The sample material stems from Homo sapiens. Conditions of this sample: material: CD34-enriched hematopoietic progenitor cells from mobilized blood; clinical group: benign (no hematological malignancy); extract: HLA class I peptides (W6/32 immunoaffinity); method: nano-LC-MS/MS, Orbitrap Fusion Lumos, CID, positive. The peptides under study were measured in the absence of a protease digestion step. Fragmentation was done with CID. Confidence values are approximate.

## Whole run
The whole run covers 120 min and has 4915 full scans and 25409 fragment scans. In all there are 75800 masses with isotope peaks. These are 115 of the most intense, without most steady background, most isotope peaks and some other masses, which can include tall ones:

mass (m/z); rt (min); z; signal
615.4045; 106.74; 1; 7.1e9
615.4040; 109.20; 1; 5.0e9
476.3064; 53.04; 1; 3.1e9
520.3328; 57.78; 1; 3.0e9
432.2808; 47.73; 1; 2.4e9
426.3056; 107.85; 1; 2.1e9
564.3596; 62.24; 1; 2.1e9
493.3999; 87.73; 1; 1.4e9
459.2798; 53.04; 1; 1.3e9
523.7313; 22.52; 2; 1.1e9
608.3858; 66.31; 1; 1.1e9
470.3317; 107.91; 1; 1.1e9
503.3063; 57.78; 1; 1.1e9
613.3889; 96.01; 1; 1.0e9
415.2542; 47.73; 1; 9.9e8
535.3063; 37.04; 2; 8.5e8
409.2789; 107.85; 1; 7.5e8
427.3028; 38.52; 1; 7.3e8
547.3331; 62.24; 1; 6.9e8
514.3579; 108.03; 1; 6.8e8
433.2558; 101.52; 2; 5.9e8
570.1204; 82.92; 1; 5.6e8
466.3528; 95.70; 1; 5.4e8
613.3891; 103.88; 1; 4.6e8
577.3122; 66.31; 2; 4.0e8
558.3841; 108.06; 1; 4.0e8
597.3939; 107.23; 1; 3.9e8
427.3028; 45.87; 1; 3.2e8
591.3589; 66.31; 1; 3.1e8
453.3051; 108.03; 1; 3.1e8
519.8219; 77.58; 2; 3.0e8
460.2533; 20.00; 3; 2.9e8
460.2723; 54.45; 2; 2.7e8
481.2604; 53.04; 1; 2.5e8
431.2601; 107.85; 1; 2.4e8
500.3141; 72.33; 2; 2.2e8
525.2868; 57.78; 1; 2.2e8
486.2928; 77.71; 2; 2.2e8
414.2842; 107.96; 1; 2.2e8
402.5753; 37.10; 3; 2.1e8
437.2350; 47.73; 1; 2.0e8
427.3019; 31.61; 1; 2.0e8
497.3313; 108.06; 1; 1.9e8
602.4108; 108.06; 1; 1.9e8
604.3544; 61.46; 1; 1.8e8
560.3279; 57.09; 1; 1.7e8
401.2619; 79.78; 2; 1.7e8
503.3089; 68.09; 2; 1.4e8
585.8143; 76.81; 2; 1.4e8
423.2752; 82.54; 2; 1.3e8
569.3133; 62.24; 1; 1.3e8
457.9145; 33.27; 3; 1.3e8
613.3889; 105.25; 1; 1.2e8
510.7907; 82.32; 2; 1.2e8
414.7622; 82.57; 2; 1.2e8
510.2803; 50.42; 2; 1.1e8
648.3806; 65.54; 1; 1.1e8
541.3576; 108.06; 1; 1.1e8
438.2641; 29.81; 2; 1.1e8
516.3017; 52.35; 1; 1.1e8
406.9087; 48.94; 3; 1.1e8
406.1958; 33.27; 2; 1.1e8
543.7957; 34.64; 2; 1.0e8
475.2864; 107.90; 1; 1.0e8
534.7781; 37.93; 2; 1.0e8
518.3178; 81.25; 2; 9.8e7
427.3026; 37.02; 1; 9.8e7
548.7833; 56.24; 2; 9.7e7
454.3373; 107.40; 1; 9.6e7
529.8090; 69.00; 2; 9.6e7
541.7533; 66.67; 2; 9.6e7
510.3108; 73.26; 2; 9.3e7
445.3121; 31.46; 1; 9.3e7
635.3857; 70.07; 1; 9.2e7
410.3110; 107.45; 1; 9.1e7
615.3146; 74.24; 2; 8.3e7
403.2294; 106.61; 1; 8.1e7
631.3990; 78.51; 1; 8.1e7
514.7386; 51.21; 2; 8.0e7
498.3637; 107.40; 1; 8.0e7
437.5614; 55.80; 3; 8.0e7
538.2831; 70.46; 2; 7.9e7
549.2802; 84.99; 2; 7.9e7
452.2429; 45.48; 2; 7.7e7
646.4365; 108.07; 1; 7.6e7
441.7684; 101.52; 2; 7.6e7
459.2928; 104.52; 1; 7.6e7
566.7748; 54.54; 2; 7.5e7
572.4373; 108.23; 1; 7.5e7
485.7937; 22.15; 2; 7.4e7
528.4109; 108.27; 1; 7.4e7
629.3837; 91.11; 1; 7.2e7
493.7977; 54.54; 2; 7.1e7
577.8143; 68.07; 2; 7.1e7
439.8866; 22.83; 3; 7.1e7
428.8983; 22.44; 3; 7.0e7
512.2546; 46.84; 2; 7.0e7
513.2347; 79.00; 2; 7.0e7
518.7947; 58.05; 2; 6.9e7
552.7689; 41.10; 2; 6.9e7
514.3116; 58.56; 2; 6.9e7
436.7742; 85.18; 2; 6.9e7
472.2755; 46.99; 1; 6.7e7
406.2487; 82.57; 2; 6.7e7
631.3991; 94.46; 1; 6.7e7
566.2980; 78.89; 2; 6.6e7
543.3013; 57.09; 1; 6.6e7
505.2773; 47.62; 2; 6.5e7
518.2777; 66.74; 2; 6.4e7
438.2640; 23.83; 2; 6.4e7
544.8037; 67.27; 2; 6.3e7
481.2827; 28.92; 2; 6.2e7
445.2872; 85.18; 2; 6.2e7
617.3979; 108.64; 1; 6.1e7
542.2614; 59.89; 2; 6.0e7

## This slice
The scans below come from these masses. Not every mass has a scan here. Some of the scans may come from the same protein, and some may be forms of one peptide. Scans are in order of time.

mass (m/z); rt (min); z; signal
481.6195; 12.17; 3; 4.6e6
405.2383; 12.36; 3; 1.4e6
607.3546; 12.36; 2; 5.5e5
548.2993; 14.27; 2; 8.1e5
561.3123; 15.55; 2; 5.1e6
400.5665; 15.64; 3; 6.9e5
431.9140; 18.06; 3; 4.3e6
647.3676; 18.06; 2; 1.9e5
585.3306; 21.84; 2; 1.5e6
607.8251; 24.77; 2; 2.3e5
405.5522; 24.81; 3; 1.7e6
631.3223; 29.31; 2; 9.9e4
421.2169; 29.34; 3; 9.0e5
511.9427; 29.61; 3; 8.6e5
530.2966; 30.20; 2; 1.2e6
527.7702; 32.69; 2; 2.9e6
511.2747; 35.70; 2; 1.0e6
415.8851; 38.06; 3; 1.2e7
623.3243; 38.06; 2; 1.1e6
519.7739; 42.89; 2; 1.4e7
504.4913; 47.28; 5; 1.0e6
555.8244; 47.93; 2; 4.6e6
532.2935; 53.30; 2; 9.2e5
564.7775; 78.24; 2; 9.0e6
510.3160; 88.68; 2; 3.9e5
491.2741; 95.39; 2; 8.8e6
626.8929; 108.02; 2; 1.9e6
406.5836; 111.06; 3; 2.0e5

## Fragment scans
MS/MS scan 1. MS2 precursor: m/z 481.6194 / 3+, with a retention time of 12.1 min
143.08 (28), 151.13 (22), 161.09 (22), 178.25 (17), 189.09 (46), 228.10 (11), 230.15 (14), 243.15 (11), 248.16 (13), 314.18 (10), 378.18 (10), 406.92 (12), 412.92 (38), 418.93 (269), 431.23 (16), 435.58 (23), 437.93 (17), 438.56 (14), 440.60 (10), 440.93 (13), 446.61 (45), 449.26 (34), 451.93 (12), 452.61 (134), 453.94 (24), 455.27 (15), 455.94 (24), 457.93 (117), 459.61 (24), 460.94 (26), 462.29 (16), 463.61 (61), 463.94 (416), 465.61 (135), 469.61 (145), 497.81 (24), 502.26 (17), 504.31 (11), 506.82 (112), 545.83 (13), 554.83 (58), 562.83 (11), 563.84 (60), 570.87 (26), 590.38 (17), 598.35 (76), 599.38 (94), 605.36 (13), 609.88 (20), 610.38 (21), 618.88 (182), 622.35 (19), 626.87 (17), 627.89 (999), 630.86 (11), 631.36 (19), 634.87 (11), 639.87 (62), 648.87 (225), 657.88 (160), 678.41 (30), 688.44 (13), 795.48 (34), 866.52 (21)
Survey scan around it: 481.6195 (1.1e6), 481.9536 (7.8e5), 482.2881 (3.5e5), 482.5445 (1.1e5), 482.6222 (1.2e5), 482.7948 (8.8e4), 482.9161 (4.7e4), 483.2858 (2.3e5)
ID: STGGKAPRKQLATK
Confidence in the match: 0.99
Not ruled out: none
Assignments: a(2) 161.09; b(2) 189.09; b(3)-H2O 228.10; y(2)-H2O 230.15; internal GGK 243.15; y(2) 248.16; internal GGKA 314.18; y(12)^3 418.93; b(5) 431.23; y(13)^3 452.61; y(8)-H2O^2 462.29; y(9)-H2O^2 497.81; b(6) 502.26; y(9)^2 506.82; b(11)^2 562.83; y(10)^2 570.87; y(11)-H2O^2 590.38; b(12)^2 598.35; y(11)^2 599.38; y(12)-H2O^2 618.88; y(12)^2 627.89; b(13)-H2O^2 639.87; b(13)^2 648.87; y(13)^2 678.41; y(6) 688.44

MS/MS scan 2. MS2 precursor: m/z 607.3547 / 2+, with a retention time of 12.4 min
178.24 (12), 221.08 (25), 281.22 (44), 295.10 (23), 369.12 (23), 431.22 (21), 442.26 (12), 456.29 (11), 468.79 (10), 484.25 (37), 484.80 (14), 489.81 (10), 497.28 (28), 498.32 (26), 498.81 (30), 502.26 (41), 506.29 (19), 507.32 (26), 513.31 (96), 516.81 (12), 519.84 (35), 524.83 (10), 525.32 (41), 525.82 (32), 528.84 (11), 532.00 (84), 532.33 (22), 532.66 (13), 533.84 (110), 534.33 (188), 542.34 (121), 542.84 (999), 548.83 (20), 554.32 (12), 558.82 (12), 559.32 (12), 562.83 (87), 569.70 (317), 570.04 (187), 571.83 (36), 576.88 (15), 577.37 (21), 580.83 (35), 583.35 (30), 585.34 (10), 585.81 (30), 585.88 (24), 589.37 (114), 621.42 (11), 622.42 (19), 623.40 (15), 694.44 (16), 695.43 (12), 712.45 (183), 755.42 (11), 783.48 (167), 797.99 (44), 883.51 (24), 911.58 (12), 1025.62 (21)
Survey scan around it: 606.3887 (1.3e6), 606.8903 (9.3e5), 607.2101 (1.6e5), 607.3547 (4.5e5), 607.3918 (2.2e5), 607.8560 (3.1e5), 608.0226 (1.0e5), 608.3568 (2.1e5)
Relative to scan 1, this peptide measures about 229.14 Da lighter. Shared peaks include that scan's b(5), b(6) and b(11)^2. Moved by the same mass, divided by the ion's charge: that scan's y(10)^2 to 456.29 (y(8)^2 here), y(11)^2 to 484.80 (y(9)^2 here), y(12)^2 to 513.31 (y(10)^2 here).
ID: STGGKAPRKQLA
Confidence in the match: 0.99
Not ruled out: none
Assignments: b(5) 431.22; b(9)^2 442.26; y(8)^2 456.29; b(6)-H2O 484.25; y(9)^2 484.80; b(10)-H2O^2 497.28; b(6) 502.26; b(10)^2 506.29; y(10)^2 513.31; b(11)-NH3^2 554.32; b(11)^2 562.83; internal PRKQL 623.40; y(6) 712.45; b(8) 755.42; y(7) 783.48; b(9) 883.51; y(8) 911.58; y(10) 1025.62

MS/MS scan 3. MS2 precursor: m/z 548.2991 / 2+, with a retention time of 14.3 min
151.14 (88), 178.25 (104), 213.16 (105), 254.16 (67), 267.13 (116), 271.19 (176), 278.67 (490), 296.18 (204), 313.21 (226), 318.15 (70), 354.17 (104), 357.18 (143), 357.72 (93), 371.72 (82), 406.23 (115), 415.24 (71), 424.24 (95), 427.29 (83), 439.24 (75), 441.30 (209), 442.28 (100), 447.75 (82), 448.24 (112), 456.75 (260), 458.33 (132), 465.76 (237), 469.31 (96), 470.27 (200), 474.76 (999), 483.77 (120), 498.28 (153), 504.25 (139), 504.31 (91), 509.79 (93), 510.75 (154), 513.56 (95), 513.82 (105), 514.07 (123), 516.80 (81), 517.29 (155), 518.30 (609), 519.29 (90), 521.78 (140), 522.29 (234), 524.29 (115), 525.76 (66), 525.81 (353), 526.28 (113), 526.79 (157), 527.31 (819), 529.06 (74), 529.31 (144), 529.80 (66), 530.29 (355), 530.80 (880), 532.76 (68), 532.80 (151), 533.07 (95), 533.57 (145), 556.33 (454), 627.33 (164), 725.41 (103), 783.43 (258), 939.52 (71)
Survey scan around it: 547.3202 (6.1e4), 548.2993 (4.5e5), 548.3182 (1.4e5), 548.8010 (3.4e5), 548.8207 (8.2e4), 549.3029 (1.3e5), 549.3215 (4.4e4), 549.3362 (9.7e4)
ID: RRKDSVSTF
Confidence in the match: 0.99
Not ruled out: none
Assignments: y(2) 267.13; b(4)^2 278.67; b(2)-NH3 296.18; b(2) 313.21; y(3) 354.17; b(6)^2 371.72; b(7)-H2O^2 406.23; b(7)^2 415.24; b(3) 441.30; b(8)-H2O^2 456.75; b(8)^2 465.76; b(4) 556.33; b(6)-NH3 725.41

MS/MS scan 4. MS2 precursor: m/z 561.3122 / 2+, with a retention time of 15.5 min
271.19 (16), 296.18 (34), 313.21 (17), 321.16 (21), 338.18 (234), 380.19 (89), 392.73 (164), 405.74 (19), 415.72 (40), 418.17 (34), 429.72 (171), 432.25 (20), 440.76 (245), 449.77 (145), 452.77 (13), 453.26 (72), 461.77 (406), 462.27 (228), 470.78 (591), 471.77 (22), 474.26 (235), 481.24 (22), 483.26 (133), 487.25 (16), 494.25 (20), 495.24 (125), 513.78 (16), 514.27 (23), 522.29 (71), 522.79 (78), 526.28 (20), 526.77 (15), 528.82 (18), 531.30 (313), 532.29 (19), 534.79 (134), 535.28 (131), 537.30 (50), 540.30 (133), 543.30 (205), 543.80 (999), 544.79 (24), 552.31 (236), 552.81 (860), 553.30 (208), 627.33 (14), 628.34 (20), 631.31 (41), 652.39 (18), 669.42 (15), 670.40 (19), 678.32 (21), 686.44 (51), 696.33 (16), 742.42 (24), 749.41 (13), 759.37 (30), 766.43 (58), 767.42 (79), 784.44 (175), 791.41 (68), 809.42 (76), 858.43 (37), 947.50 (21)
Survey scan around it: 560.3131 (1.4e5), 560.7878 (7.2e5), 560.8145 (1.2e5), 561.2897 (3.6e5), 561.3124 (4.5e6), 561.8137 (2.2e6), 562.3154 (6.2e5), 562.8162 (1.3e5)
ID: RRISGVDRY
Confidence in the match: 0.99
Not ruled out: none
Assignments: b(2)-NH3 296.18; b(2) 313.21; y(2)-NH3 321.16; y(2) 338.18; b(7)^2 392.73; b(8)-H2O^2 461.77; b(8)-NH3^2 462.27; b(8)^2 470.78; y(8)-H2O^2 474.26; y(8)^2 483.26; parent-H2O^2 552.31; b(6)-NH3 652.39; b(6) 669.42; y(6)-H2O 678.32; y(6) 696.33; b(7)-H2O 766.43; b(7)-NH3 767.42; b(7) 784.44; y(7)-H2O 791.41; y(7) 809.42; y(8)-H2O 947.50
Probable second peptide in the scan: ARHEHQVML, 2+, precursor 560.79. Ions: b(4) 494.25; y(5) 627.33; b(5) 631.31; b(6) 759.37; b(7) 858.43

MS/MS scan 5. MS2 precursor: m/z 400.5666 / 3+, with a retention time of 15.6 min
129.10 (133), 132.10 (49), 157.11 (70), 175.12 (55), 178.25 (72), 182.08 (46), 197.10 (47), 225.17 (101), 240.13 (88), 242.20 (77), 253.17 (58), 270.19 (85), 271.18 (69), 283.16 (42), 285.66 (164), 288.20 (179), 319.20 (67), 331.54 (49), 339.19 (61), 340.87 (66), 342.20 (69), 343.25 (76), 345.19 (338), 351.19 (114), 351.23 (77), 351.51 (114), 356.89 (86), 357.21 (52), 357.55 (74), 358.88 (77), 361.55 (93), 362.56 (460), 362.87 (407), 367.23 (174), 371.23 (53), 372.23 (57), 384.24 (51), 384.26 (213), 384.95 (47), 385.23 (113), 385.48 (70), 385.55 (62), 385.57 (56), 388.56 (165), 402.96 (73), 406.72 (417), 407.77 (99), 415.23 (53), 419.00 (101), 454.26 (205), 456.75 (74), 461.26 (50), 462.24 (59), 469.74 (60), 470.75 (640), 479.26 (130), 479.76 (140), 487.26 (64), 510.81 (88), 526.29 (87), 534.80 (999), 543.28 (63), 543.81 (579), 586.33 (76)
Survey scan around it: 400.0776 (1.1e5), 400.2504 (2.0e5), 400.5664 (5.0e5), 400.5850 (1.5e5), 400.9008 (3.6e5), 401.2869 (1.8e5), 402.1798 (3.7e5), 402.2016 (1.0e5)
ID: RRQEIEQKL
Confidence in the match: 0.99
Not ruled out: none
Assignments: y(1) 132.10; b(2)^2 157.11; b(4)^2 285.66; b(5)^2 342.20; y(3)-NH3 371.23; b(6)^2 406.72; b(7)-NH3^2 462.24; b(7)^2 470.75; b(8)-NH3^2 526.29; b(8)^2 534.80

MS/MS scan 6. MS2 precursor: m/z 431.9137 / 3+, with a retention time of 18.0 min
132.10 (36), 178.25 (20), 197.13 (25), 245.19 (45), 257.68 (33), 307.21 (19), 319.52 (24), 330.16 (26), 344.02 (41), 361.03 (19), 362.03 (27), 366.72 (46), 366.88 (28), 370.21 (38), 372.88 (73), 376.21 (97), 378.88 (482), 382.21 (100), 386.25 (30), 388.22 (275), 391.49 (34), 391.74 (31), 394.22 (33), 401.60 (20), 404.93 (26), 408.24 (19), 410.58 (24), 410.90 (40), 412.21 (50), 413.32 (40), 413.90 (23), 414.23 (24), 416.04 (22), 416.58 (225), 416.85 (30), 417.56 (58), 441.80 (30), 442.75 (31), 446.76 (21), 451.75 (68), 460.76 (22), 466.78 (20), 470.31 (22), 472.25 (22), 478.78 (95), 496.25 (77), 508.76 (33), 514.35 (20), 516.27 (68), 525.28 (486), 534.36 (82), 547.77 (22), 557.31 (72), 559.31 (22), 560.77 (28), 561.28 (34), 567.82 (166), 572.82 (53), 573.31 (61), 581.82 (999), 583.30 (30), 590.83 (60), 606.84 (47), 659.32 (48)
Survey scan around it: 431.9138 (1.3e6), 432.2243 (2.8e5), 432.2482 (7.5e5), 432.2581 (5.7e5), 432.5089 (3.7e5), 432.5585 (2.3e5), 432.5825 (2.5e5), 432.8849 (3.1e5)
ID: RRYQKSTELL
Confidence in the match: 0.90
Not ruled out: none
Assignments: y(1) 132.10; y(2) 245.19; b(5)^2 366.72; b(7)-H2O^2 451.75; b(7)^2 460.76; b(8)-H2O^2 516.27; b(8)^2 525.28; b(9)-H2O^2 572.82; b(9)-NH3^2 573.31; b(9)^2 581.82

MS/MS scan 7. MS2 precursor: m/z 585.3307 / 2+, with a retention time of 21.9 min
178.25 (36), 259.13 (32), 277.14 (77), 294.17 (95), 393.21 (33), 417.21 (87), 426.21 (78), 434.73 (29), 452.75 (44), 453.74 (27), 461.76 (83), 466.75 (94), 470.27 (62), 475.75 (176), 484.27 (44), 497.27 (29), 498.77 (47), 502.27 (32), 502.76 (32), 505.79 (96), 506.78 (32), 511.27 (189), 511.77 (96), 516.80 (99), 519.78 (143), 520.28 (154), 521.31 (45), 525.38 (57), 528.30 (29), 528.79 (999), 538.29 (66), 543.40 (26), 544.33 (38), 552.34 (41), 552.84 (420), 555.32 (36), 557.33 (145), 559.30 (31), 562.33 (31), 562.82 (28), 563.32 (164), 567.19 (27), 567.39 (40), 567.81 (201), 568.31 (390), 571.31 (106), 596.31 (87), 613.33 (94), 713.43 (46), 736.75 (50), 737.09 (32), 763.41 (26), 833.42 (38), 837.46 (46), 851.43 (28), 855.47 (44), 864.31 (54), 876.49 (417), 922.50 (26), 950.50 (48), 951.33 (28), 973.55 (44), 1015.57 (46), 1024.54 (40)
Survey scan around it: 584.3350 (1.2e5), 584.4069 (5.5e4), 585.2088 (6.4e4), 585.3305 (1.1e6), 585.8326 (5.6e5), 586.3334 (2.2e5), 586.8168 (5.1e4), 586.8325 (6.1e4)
ID: HRYRPGTVAL
Confidence in the match: 0.99
Not ruled out: none
Assignments: b(2)-NH3 277.14; b(2) 294.17; b(7)-NH3^2 426.21; b(7)^2 434.73; b(8)-NH3^2 475.75; b(8)^2 484.27; b(9)-NH3^2 511.27; y(9)^2 516.80; b(9)^2 519.78; y(6) 557.33; b(4)-NH3 596.31; b(4) 613.33; y(7) 713.43; b(7)-NH3 851.43; y(8) 876.49; b(8)-NH3 950.50; y(9)-NH3 1015.57

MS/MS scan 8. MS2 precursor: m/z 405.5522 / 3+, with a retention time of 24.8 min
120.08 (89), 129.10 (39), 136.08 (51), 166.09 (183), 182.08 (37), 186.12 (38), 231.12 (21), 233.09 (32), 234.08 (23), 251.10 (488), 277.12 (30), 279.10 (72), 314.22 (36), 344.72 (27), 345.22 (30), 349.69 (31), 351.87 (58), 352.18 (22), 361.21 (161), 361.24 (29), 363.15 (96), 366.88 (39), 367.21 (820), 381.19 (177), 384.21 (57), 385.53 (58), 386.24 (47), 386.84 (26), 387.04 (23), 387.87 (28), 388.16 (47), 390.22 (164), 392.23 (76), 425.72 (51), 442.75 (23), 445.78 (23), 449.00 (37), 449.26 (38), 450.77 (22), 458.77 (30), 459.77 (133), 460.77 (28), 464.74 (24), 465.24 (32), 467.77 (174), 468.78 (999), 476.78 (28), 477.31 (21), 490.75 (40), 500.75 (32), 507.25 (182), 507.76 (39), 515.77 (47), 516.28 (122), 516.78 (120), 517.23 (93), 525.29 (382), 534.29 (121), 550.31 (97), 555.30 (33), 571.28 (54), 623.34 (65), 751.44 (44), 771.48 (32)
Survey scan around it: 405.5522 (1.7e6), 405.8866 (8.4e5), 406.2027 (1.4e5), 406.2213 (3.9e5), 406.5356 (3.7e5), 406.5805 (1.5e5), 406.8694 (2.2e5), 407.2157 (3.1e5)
ID: DYGKKSKLEF
Confidence in the match: 0.99
Not ruled out: none
Assignments: immonium F 120.08; immonium Y 136.08; y(1) 166.09; internal GK 186.12; a(2) 251.10; y(2)-H2O 277.12; b(2) 279.10; internal GKK 314.22; y(9)^3 367.21; y(8)-H2O^2 459.77; b(8)^2 460.77; y(8)^2 468.78; b(9)-H2O^2 516.28; b(9)-NH3^2 516.78; b(9)^2 525.29; y(9)^2 550.31; y(5) 623.34; y(6) 751.44

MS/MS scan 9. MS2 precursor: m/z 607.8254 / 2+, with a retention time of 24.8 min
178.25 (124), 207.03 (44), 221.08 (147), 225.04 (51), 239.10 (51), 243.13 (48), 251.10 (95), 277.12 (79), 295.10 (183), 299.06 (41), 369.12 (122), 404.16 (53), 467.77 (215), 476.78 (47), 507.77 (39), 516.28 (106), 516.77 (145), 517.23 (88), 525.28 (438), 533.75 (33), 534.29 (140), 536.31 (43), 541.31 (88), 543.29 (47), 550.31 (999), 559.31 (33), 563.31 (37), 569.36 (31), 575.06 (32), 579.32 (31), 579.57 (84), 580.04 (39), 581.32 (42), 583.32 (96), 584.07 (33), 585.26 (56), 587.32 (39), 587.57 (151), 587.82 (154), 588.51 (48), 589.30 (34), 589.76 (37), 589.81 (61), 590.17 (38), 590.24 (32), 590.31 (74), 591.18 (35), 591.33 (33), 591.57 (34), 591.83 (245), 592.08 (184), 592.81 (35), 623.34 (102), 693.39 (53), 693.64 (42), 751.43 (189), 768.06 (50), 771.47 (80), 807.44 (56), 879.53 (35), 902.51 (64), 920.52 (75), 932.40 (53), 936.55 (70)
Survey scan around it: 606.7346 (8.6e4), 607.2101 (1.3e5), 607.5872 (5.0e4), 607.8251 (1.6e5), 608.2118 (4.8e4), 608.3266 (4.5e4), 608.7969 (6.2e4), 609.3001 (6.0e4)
The same neutral mass as scan 8, at another charge and at about the same time. Recurring here: that scan's b(9)^2, y(5), y(6) and y(9)^2.
ID: DYGKKSKLEF
Confidence in the match: 0.99
Not ruled out: none
Assignments: internal LE 243.13; a(2) 251.10; y(2)-H2O 277.12; b(9)-H2O^2 516.28; b(9)-NH3^2 516.77; b(9)^2 525.28; y(4) 536.31; y(9)-H2O^2 541.31; y(9)^2 550.31; y(5) 623.34; y(6) 751.43; b(7) 807.44; y(7) 879.53; b(8)-H2O 902.51; b(8) 920.52; y(8) 936.55

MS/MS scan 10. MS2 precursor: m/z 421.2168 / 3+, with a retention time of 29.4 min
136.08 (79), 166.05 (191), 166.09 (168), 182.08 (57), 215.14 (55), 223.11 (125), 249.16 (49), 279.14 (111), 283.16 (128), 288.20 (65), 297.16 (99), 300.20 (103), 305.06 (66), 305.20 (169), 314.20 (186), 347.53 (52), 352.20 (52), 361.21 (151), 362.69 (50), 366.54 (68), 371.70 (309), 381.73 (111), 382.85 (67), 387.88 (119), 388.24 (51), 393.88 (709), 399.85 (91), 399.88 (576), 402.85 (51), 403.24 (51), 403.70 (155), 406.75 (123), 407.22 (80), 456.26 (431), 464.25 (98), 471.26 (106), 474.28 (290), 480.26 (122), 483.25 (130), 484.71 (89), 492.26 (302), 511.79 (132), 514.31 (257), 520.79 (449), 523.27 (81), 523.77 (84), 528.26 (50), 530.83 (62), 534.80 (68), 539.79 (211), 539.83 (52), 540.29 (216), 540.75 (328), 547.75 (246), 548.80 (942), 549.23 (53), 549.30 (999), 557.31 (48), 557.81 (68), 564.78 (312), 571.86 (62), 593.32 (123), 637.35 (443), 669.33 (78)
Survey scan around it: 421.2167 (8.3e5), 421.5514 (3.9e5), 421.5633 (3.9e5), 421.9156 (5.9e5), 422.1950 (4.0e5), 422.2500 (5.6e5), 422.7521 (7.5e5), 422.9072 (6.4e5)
ID: ARLDHKFDLM[Oxidation]
Confidence in the match: 0.99
Not ruled out: none
Assignments: y(1) 166.05; y(2)-CH4SO 215.14; y(2) 279.14; b(5)^2 297.16; b(6)-H2O^2 352.20; b(6)^2 361.21; y(6)-CH4SO^2 371.70; parent-CH4SO^3 399.88; y(6)^2 403.70; b(4) 456.26; b(8)-H2O^2 483.25; b(8)^2 492.26; internal DHKF 528.26; b(9)-H2O^2 539.79; b(9)-H2O^2 iso1 540.29; b(9)^2 548.80; b(9)^2 iso1 549.30; b(5) 593.32; y(5) 669.33

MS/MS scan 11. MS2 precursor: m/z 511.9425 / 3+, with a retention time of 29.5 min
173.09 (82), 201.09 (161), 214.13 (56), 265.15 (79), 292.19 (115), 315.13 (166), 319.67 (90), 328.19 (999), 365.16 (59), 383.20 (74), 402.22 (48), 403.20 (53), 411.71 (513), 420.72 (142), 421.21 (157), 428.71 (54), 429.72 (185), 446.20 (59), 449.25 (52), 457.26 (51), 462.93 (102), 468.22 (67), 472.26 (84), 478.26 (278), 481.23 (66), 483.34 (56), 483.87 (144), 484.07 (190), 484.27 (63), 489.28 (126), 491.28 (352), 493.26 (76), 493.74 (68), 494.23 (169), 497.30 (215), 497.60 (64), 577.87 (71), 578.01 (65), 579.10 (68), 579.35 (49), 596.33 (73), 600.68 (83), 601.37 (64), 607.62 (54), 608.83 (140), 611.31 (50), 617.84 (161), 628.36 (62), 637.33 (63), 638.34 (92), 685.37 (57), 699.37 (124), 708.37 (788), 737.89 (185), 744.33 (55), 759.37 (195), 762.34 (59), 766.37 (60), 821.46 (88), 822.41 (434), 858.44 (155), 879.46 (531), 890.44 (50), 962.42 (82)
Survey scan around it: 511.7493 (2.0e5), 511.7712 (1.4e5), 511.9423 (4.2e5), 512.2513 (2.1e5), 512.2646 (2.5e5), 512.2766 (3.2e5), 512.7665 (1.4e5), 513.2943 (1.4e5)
ID: RRNLDIERPTYT
Confidence in the match: 0.99
Not ruled out: none
Assignments: b(3)^2 214.13; b(5)-NH3^2 319.67; b(5)^2 328.19; internal ERP 383.20; b(7)^2 449.25; y(4) 481.23; y(10)^2 611.31; b(10)-NH3^2 617.84; y(5) 637.33; b(5)-NH3 638.34; b(11)-NH3^2 699.37; y(6) 766.37; y(7) 879.46

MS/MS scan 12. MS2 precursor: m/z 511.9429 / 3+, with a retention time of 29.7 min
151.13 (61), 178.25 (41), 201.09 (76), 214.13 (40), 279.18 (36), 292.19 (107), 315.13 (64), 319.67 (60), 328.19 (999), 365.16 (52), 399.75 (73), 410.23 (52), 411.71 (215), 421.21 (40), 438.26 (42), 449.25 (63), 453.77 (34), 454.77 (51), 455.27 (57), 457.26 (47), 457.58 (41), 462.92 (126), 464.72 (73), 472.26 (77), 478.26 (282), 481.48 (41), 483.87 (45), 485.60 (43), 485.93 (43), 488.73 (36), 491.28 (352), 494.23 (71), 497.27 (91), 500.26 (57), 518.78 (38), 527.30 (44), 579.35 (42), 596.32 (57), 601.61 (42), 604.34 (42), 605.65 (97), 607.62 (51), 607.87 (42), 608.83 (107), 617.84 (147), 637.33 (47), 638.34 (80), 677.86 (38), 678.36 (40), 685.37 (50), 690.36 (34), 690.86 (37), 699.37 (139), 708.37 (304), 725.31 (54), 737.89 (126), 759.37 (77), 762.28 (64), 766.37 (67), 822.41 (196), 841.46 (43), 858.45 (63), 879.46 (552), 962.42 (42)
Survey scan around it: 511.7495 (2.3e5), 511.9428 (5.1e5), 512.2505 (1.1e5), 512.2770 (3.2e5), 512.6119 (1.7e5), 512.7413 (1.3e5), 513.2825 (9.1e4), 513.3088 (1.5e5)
Same precursor as scan 11 and at about the same time. The peaks in common include that scan's b(3)^2, b(5)^2, b(7)^2, y(5), y(6) and y(7).
ID: RRNLDIERPTYT
Confidence in the match: 0.90
Not ruled out: none
Assignments: b(3)^2 214.13; b(5)-NH3^2 319.67; b(5)^2 328.19; b(3)-NH3 410.23; b(7)^2 449.25; b(8)-NH3^2 518.78; b(8)^2 527.30; b(10)-NH3^2 617.84; y(5) 637.33; b(5)-NH3 638.34; b(11)-NH3^2 699.37; y(6) 766.37; y(7) 879.46

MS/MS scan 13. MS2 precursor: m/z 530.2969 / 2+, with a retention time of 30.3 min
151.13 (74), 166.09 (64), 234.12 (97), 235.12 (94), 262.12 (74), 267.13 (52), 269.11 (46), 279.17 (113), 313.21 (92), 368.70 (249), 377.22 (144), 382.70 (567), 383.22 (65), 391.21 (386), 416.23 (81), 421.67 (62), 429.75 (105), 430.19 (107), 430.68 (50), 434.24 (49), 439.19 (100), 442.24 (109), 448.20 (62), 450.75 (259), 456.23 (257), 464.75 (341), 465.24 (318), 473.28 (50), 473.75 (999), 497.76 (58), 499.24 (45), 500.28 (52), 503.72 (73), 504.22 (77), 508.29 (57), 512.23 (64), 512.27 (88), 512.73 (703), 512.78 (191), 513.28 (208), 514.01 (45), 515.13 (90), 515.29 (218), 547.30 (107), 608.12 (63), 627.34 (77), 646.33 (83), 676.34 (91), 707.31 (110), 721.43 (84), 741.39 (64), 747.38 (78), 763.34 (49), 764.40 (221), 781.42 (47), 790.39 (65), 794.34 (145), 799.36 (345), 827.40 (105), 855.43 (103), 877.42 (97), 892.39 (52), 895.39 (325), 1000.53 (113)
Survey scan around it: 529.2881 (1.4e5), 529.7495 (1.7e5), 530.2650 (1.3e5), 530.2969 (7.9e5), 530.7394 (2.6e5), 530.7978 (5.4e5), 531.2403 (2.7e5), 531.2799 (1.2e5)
ID: RRFSPHFL
Confidence in the match: 0.99
Not ruled out: none
Assignments: y(2) 279.17; b(2) 313.21; b(6)-NH3^2 382.70; b(6)^2 391.21; y(3) 416.23; b(7)-NH3^2 456.23; b(7)^2 464.75; y(4) 513.28; b(5)-NH3 627.34; y(6) 747.38; b(6)-NH3 764.40; b(6) 781.42
Probable second peptide in the scan: NFDRSSSTF, 2+, precursor 530.74. Ions: y(1) 166.09; b(2) 262.12; y(2) 267.13; b(6) 707.31; b(7) 794.34; y(7) 799.36; b(8) 895.39

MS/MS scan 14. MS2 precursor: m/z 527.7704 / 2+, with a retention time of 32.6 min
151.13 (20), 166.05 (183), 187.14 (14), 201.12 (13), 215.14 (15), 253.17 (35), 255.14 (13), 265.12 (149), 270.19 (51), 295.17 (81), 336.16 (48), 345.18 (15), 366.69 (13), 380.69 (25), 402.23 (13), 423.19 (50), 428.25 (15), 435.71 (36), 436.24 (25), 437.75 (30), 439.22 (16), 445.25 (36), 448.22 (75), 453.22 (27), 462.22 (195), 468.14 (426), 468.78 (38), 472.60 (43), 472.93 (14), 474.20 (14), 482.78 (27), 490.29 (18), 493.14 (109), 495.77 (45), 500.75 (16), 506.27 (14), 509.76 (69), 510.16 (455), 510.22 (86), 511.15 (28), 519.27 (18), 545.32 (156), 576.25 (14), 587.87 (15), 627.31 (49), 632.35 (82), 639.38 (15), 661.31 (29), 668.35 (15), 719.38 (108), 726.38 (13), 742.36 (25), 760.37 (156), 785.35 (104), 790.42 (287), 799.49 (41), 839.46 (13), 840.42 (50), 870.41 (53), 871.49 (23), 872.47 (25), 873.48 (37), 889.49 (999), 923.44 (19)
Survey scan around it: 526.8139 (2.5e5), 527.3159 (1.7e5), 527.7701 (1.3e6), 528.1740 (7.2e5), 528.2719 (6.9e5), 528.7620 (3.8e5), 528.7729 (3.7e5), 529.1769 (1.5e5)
ID: LRFQSSAVM[Oxidation]
Confidence in the match: 0.99
Not ruled out: none
Assignments: y(1) 166.05; y(2)-CH4SO 201.12; b(2)-NH3 253.17; y(2) 265.12; b(2) 270.19; y(3) 336.16; internal SSAV 345.18; y(4) 423.19; b(8)-H2O^2 436.24; b(8)^2 445.25; y(8)-H2O^2 462.22; parent-CH4SO^2 495.77; y(5) 510.22; internal RFQS 519.27; b(4) 545.32; b(5) 632.35; b(6) 719.38; y(7) 785.35; b(7) 790.42; b(8)-NH3 872.47; b(8) 889.49; y(8)-H2O 923.44

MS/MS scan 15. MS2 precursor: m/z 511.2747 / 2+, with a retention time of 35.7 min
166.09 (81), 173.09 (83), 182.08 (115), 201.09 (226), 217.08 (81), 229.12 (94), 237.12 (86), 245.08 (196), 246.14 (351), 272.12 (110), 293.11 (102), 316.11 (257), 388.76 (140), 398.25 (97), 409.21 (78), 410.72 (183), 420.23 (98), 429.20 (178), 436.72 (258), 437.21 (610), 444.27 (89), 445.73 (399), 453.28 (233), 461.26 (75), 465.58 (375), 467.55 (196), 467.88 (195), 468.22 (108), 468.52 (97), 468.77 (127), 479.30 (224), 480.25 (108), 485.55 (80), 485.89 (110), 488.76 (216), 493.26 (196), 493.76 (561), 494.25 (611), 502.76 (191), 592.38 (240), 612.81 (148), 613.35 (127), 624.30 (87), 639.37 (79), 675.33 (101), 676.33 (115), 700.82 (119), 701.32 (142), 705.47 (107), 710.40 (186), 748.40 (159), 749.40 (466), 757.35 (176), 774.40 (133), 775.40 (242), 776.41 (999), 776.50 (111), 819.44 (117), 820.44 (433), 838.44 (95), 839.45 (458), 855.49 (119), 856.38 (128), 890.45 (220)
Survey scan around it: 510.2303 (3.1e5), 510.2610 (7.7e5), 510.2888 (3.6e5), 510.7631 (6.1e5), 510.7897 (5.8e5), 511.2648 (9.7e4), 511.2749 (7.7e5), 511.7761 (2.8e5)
ID: GRIANTYNL
Confidence in the match: 0.99
Not ruled out: none
Assignments: y(2)-NH3 229.12; y(2) 246.14; b(4) 398.25; y(3) 409.21; b(8)-H2O^2 436.72; b(8)-NH3^2 437.21; b(8)^2 445.73; parent-NH3^2 502.76; y(5) 624.30; b(7) 776.41; b(8) 890.45
Probable second peptide in the scan: DEALIGKKF, 2+, precursor 510.79. Ions: y(1) 166.09; b(2) 245.08; b(3) 316.11; b(4) 429.20; y(4) 479.30; y(5) 592.38; y(6) 705.47; y(7) 776.50; b(8) 855.49

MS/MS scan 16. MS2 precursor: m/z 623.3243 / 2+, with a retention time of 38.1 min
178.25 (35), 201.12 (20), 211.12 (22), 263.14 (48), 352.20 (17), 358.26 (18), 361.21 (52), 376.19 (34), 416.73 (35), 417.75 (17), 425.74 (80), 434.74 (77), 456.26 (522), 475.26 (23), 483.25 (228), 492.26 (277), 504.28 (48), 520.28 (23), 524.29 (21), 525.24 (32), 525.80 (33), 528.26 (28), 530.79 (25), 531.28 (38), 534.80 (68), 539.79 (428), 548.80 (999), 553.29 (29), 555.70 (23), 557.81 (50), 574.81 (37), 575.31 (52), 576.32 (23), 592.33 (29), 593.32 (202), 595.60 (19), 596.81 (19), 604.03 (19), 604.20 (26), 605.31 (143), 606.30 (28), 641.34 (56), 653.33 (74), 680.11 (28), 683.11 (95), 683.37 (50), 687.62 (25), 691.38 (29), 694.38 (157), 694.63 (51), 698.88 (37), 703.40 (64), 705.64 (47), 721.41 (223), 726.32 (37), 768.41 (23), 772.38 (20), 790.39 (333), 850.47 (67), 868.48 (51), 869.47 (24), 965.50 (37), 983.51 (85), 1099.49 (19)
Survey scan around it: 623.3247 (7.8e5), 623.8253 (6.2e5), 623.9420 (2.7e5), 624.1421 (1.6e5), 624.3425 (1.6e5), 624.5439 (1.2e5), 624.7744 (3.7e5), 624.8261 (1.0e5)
Against scan 10, the neutral mass is about 15.99 Da lighter. Shared peaks include scan 10's b(4), b(5), b(6)^2, b(8)^2 and b(9)^2. Shifted by that mass: scan 10's y(2) to 263.14, y(5) to 653.33.
ID: ARLDHKFDLM
Confidence in the match: 0.99
Not ruled out: none
Assignments: b(2)-NH3 211.12; y(2) 263.14; b(6)-H2O^2 352.20; b(6)^2 361.21; internal FDL 376.19; b(7)-H2O^2 425.74; b(7)^2 434.74; b(4) 456.26; b(8)-H2O^2 483.25; b(8)^2 492.26; internal KFDL 504.28; y(4) 525.24; internal DHKF 528.26; b(9)-H2O^2 539.79; b(9)^2 548.80; b(5)-H2O 575.31; b(5) 593.32; y(5) 653.33; b(6)-H2O 703.40; b(6) 721.41; y(6)-H2O 772.38; y(6) 790.39; b(7)-H2O 850.47; b(7) 868.48; b(8)-H2O 965.50; b(8) 983.51

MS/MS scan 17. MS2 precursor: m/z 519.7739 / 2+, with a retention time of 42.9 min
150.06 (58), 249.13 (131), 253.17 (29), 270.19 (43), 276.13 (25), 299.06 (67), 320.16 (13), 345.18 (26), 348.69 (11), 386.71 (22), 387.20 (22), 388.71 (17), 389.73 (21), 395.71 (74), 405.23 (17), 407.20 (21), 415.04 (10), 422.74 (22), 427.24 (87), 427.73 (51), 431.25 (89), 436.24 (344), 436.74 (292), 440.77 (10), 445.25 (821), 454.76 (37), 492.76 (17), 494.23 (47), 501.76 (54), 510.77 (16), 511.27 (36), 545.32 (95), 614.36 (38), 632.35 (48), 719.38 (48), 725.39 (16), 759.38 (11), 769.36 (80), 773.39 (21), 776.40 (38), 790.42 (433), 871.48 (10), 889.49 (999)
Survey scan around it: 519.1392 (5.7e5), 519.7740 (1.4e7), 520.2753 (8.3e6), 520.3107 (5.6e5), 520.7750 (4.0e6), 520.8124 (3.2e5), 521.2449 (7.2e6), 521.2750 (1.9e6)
Relative to scan 14, this peptide measures about 15.99 Da lighter. Shared peaks include scan 14's b(2), b(4), b(5), b(6), b(7), b(8) and b(8)^2. Moved by the same mass: scan 14's y(1) to 150.06, y(2) to 249.13, y(3) to 320.16, y(4) to 407.20, y(5) to 494.23.
ID: LRFQSSAVM
Confidence in the match: 0.99
Not ruled out: none
Assignments: y(1) 150.06; y(2) 249.13; b(2)-NH3 253.17; b(2) 270.19; internal FQ 276.13; y(3) 320.16; internal SSAV 345.18; b(7)-H2O^2 386.71; b(7)-NH3^2 387.20; b(7)^2 395.71; y(4) 407.20; b(8)-H2O^2 436.24; b(8)-NH3^2 436.74; b(8)^2 445.25; y(5) 494.23; parent-H2O^2 510.77; b(4) 545.32; b(5) 632.35; b(6) 719.38; y(7) 769.36; b(7)-NH3 773.39; b(7) 790.42; b(8)-H2O 871.48; b(8) 889.49

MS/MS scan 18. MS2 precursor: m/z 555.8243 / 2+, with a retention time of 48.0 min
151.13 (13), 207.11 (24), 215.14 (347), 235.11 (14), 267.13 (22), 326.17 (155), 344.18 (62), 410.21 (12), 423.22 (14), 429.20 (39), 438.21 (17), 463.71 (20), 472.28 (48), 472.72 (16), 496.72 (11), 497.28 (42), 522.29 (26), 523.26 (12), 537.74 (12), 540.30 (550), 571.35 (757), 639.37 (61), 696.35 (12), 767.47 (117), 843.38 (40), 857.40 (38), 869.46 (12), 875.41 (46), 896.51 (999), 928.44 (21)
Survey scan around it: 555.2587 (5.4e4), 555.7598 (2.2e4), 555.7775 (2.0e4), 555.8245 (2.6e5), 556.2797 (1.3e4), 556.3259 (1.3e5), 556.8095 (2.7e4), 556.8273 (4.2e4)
ID: KLTEVPVEPV
Confidence in the match: 0.99
Not ruled out: none
Assignments: y(2) 215.14; y(3)-H2O 326.17; y(3) 344.18; internal PVEP 423.22; b(4) 472.28; b(9)^2 497.28; y(5)-H2O 522.29; y(5) 540.30; b(5) 571.35; y(6) 639.37; b(7) 767.47; y(8) 869.46; b(8) 896.51

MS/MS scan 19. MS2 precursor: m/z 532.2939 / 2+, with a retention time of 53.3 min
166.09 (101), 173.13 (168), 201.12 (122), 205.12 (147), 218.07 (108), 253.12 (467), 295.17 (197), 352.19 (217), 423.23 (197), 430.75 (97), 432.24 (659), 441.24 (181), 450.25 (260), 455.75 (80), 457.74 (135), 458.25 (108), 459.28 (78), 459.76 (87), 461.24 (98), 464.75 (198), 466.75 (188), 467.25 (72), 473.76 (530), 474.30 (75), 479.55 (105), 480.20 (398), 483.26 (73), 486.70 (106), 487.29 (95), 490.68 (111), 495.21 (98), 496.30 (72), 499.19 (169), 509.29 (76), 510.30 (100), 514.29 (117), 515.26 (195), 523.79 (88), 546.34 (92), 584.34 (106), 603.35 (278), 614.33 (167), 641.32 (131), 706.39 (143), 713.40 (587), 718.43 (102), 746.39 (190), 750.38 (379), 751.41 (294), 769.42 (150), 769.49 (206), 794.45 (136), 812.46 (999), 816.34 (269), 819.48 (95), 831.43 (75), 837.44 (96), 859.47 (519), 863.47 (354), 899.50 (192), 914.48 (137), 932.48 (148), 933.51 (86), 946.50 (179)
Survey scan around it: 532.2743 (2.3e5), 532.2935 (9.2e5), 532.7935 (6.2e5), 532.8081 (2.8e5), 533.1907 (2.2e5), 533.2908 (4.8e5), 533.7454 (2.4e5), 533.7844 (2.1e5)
ID: SLLM[Oxidation]ERLSV
Confidence in the match: 0.99
Not ruled out: none
Assignments: a(2) 173.13; b(2) 201.12; y(2) 205.12; y(7)^2 432.24; b(4) 461.24; b(8)-H2O^2 464.75; b(8)^2 473.76; y(4) 474.30; y(5) 603.35; b(6) 746.39; y(6) 750.38; b(7) 859.47; y(7) 863.47; b(8) 946.50

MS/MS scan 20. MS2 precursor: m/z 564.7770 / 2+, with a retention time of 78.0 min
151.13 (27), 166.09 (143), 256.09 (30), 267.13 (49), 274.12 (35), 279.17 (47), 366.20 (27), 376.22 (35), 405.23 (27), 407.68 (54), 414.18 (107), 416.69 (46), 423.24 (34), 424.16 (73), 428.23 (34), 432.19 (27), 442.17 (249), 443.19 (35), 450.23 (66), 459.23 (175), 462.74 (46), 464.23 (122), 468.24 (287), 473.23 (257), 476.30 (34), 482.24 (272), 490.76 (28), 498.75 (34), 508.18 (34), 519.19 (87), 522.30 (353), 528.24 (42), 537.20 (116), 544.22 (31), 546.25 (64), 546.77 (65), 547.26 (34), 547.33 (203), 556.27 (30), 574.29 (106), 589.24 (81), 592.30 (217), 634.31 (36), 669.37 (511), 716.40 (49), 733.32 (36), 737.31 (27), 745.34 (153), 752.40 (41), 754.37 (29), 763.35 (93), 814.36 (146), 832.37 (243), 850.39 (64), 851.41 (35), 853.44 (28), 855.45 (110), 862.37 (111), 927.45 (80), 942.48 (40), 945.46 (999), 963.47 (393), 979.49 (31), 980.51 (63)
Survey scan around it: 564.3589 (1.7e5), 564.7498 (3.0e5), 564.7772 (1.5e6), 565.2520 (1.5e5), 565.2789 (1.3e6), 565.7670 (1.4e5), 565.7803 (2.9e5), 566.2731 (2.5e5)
ID: EGSWFRSLF
Confidence in the match: 0.99
Not ruled out: none
Assignments: y(1) 166.09; b(3)-H2O 256.09; internal SW 274.12; y(2) 279.17; y(3) 366.20; b(7)-H2O^2 416.69; y(6)^2 428.23; b(4)-H2O 442.17; y(7)-H2O^2 462.74; b(8)-H2O^2 473.23; b(8)^2 482.24; y(4) 522.30; b(5)-H2O 589.24; y(5) 669.37; b(6)-H2O 745.34; b(6) 763.35; b(7)-H2O 832.37; b(7) 850.39; y(6) 855.45; y(7) 942.48; b(8)-H2O 945.46; b(8) 963.47

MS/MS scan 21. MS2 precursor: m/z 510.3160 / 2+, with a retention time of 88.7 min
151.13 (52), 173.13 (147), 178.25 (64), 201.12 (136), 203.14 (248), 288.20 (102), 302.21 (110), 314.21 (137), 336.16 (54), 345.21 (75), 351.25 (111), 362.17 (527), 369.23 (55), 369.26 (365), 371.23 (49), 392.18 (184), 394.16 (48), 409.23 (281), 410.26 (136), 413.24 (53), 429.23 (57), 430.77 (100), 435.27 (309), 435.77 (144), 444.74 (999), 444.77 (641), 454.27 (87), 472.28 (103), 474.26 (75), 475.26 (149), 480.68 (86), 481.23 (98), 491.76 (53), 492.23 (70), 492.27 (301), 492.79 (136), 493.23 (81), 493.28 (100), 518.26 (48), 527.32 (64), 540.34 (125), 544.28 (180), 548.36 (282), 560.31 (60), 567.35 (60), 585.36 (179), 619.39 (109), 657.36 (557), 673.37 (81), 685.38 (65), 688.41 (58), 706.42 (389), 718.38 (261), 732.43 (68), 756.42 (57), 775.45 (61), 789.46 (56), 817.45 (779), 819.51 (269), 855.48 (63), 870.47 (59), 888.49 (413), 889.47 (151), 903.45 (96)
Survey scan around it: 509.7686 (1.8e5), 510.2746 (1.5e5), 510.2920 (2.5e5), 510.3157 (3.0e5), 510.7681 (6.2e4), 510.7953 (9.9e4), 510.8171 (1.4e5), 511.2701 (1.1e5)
ID: SLISALFRL
Confidence in the match: 0.99
Not ruled out: none
Assignments: a(2) 173.13; b(2) 201.12; y(2) 288.20; b(3) 314.21; y(7)^2 410.26; y(3) 435.27; b(8)-H2O^2 435.77; b(8)^2 444.77; b(5)-H2O 454.27; b(5) 472.28; y(4) 548.36; b(6)-H2O 567.35; b(6) 585.36; y(5) 619.39; y(6)-H2O 688.41; y(6) 706.42; b(7) 732.43; y(7) 819.51
Probable second peptide in the scan: AELIISEVF, 2+, precursor 510.78. Ions: y(4) 481.23; b(5) 540.34; b(7) 756.42; b(8) 855.48

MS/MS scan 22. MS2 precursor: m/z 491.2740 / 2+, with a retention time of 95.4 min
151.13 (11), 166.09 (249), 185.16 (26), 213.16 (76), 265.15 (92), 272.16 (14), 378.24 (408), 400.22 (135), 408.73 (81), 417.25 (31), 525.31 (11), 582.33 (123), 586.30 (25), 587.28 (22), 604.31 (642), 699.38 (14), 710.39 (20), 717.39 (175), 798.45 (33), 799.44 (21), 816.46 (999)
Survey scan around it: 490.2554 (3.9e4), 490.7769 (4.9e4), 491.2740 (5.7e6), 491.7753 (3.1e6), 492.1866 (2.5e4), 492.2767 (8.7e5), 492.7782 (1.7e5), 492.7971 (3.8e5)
ID: TGLQGFLVF
Confidence in the match: 0.99
Not ruled out: none
Assignments: y(1) 166.09; internal LV-CO 185.16; internal LV 213.16; y(2) 265.15; b(3) 272.16; y(3) 378.24; b(4) 400.22; internal GFLV 417.25; y(4) 525.31; y(5) 582.33; b(6)-H2O 586.30; b(6)-NH3 587.28; b(6) 604.31; b(7)-H2O 699.38; y(6) 710.39; b(7) 717.39; b(8)-H2O 798.45; b(8) 816.46

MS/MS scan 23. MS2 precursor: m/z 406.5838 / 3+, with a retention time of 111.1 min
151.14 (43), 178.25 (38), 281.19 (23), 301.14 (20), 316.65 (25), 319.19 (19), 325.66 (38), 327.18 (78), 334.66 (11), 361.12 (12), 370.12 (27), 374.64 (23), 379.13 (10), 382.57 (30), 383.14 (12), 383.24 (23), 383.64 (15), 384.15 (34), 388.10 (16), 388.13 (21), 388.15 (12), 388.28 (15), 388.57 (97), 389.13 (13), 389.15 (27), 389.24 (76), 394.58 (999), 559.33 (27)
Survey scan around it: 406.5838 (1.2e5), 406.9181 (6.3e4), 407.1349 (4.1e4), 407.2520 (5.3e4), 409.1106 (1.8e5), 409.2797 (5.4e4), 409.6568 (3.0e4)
ID: none found

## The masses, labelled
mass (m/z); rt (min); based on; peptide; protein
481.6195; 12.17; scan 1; STGGKAPRKQLATK; H3C15 (or a close relative)
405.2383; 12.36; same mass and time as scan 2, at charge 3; STGGKAPRKQLA; H3C15 (or a close relative)
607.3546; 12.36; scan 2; STGGKAPRKQLA; H3C15 (or a close relative)
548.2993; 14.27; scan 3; RRKDSVSTF; WDR24
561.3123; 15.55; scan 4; RRISGVDRY; NDUFA1
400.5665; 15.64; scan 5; RRQEIEQKL; PNN
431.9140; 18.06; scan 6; RRYQKSTELL; H3C15 (or a close relative)
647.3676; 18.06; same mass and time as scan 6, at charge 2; RRYQKSTELL; H3C15 (or a close relative)
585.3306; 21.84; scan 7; HRYRPGTVAL; H3C15 (or a close relative)
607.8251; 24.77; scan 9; DYGKKSKLEF; TUBA1B (or a close relative)
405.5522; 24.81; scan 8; DYGKKSKLEF; TUBA1B (or a close relative)
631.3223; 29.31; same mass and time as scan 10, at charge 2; ARLDHKFDLM[Oxidation]; TUBA1B (or a close relative)
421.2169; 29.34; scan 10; ARLDHKFDLM[Oxidation]; TUBA1B (or a close relative)
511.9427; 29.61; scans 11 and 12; RRNLDIERPTYT; TUBA1B (or a close relative)
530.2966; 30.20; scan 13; RRFSPHFL; SSR2
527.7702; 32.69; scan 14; LRFQSSAVM[Oxidation]; H3C15 (or a close relative)
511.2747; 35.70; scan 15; GRIANTYNL; KLHL9 (or a close relative)
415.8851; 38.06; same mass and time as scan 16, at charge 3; ARLDHKFDLM; TUBA1B (or a close relative)
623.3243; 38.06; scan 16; ARLDHKFDLM; TUBA1B (or a close relative)
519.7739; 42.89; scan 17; LRFQSSAVM; H3C15 (or a close relative)
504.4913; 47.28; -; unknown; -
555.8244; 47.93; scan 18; KLTEVPVEPV; PNN
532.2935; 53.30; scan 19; SLLM[Oxidation]ERLSV; TUBA1B (or a close relative)
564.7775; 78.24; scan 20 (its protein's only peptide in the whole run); EGSWFRSLF; NIPSNAP1 (rests on one peptide)
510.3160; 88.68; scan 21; SLISALFRL; ABCC4
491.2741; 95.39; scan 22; TGLQGFLVF; TUBA1B (or a close relative)
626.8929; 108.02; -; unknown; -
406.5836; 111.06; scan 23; unknown; -

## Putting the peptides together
- Scans 1, 2, 6, 7, 14 and 17: 5 peptides of Histone H3.2 (H3C15, Q71DI3). These scans cover residues 11-24, 40-49, 53-62 and 83-91 of its 136 residues. Each could also come from a close relative.
- Scans 5 and 18: 2 peptides of Pinin (PNN, Q9H307). These scans cover residues 169-177 and 536-545 of its 717 residues.
- Scans 8, 9, 10, 11, 12, 16, 19 and 22: 5 peptides of Tubulin alpha-1B chain (TUBA1B, P68363). These scans cover residues 130-138, 151-169, 214-225 and 389-398 of its 451 residues. Each could also come from a close relative.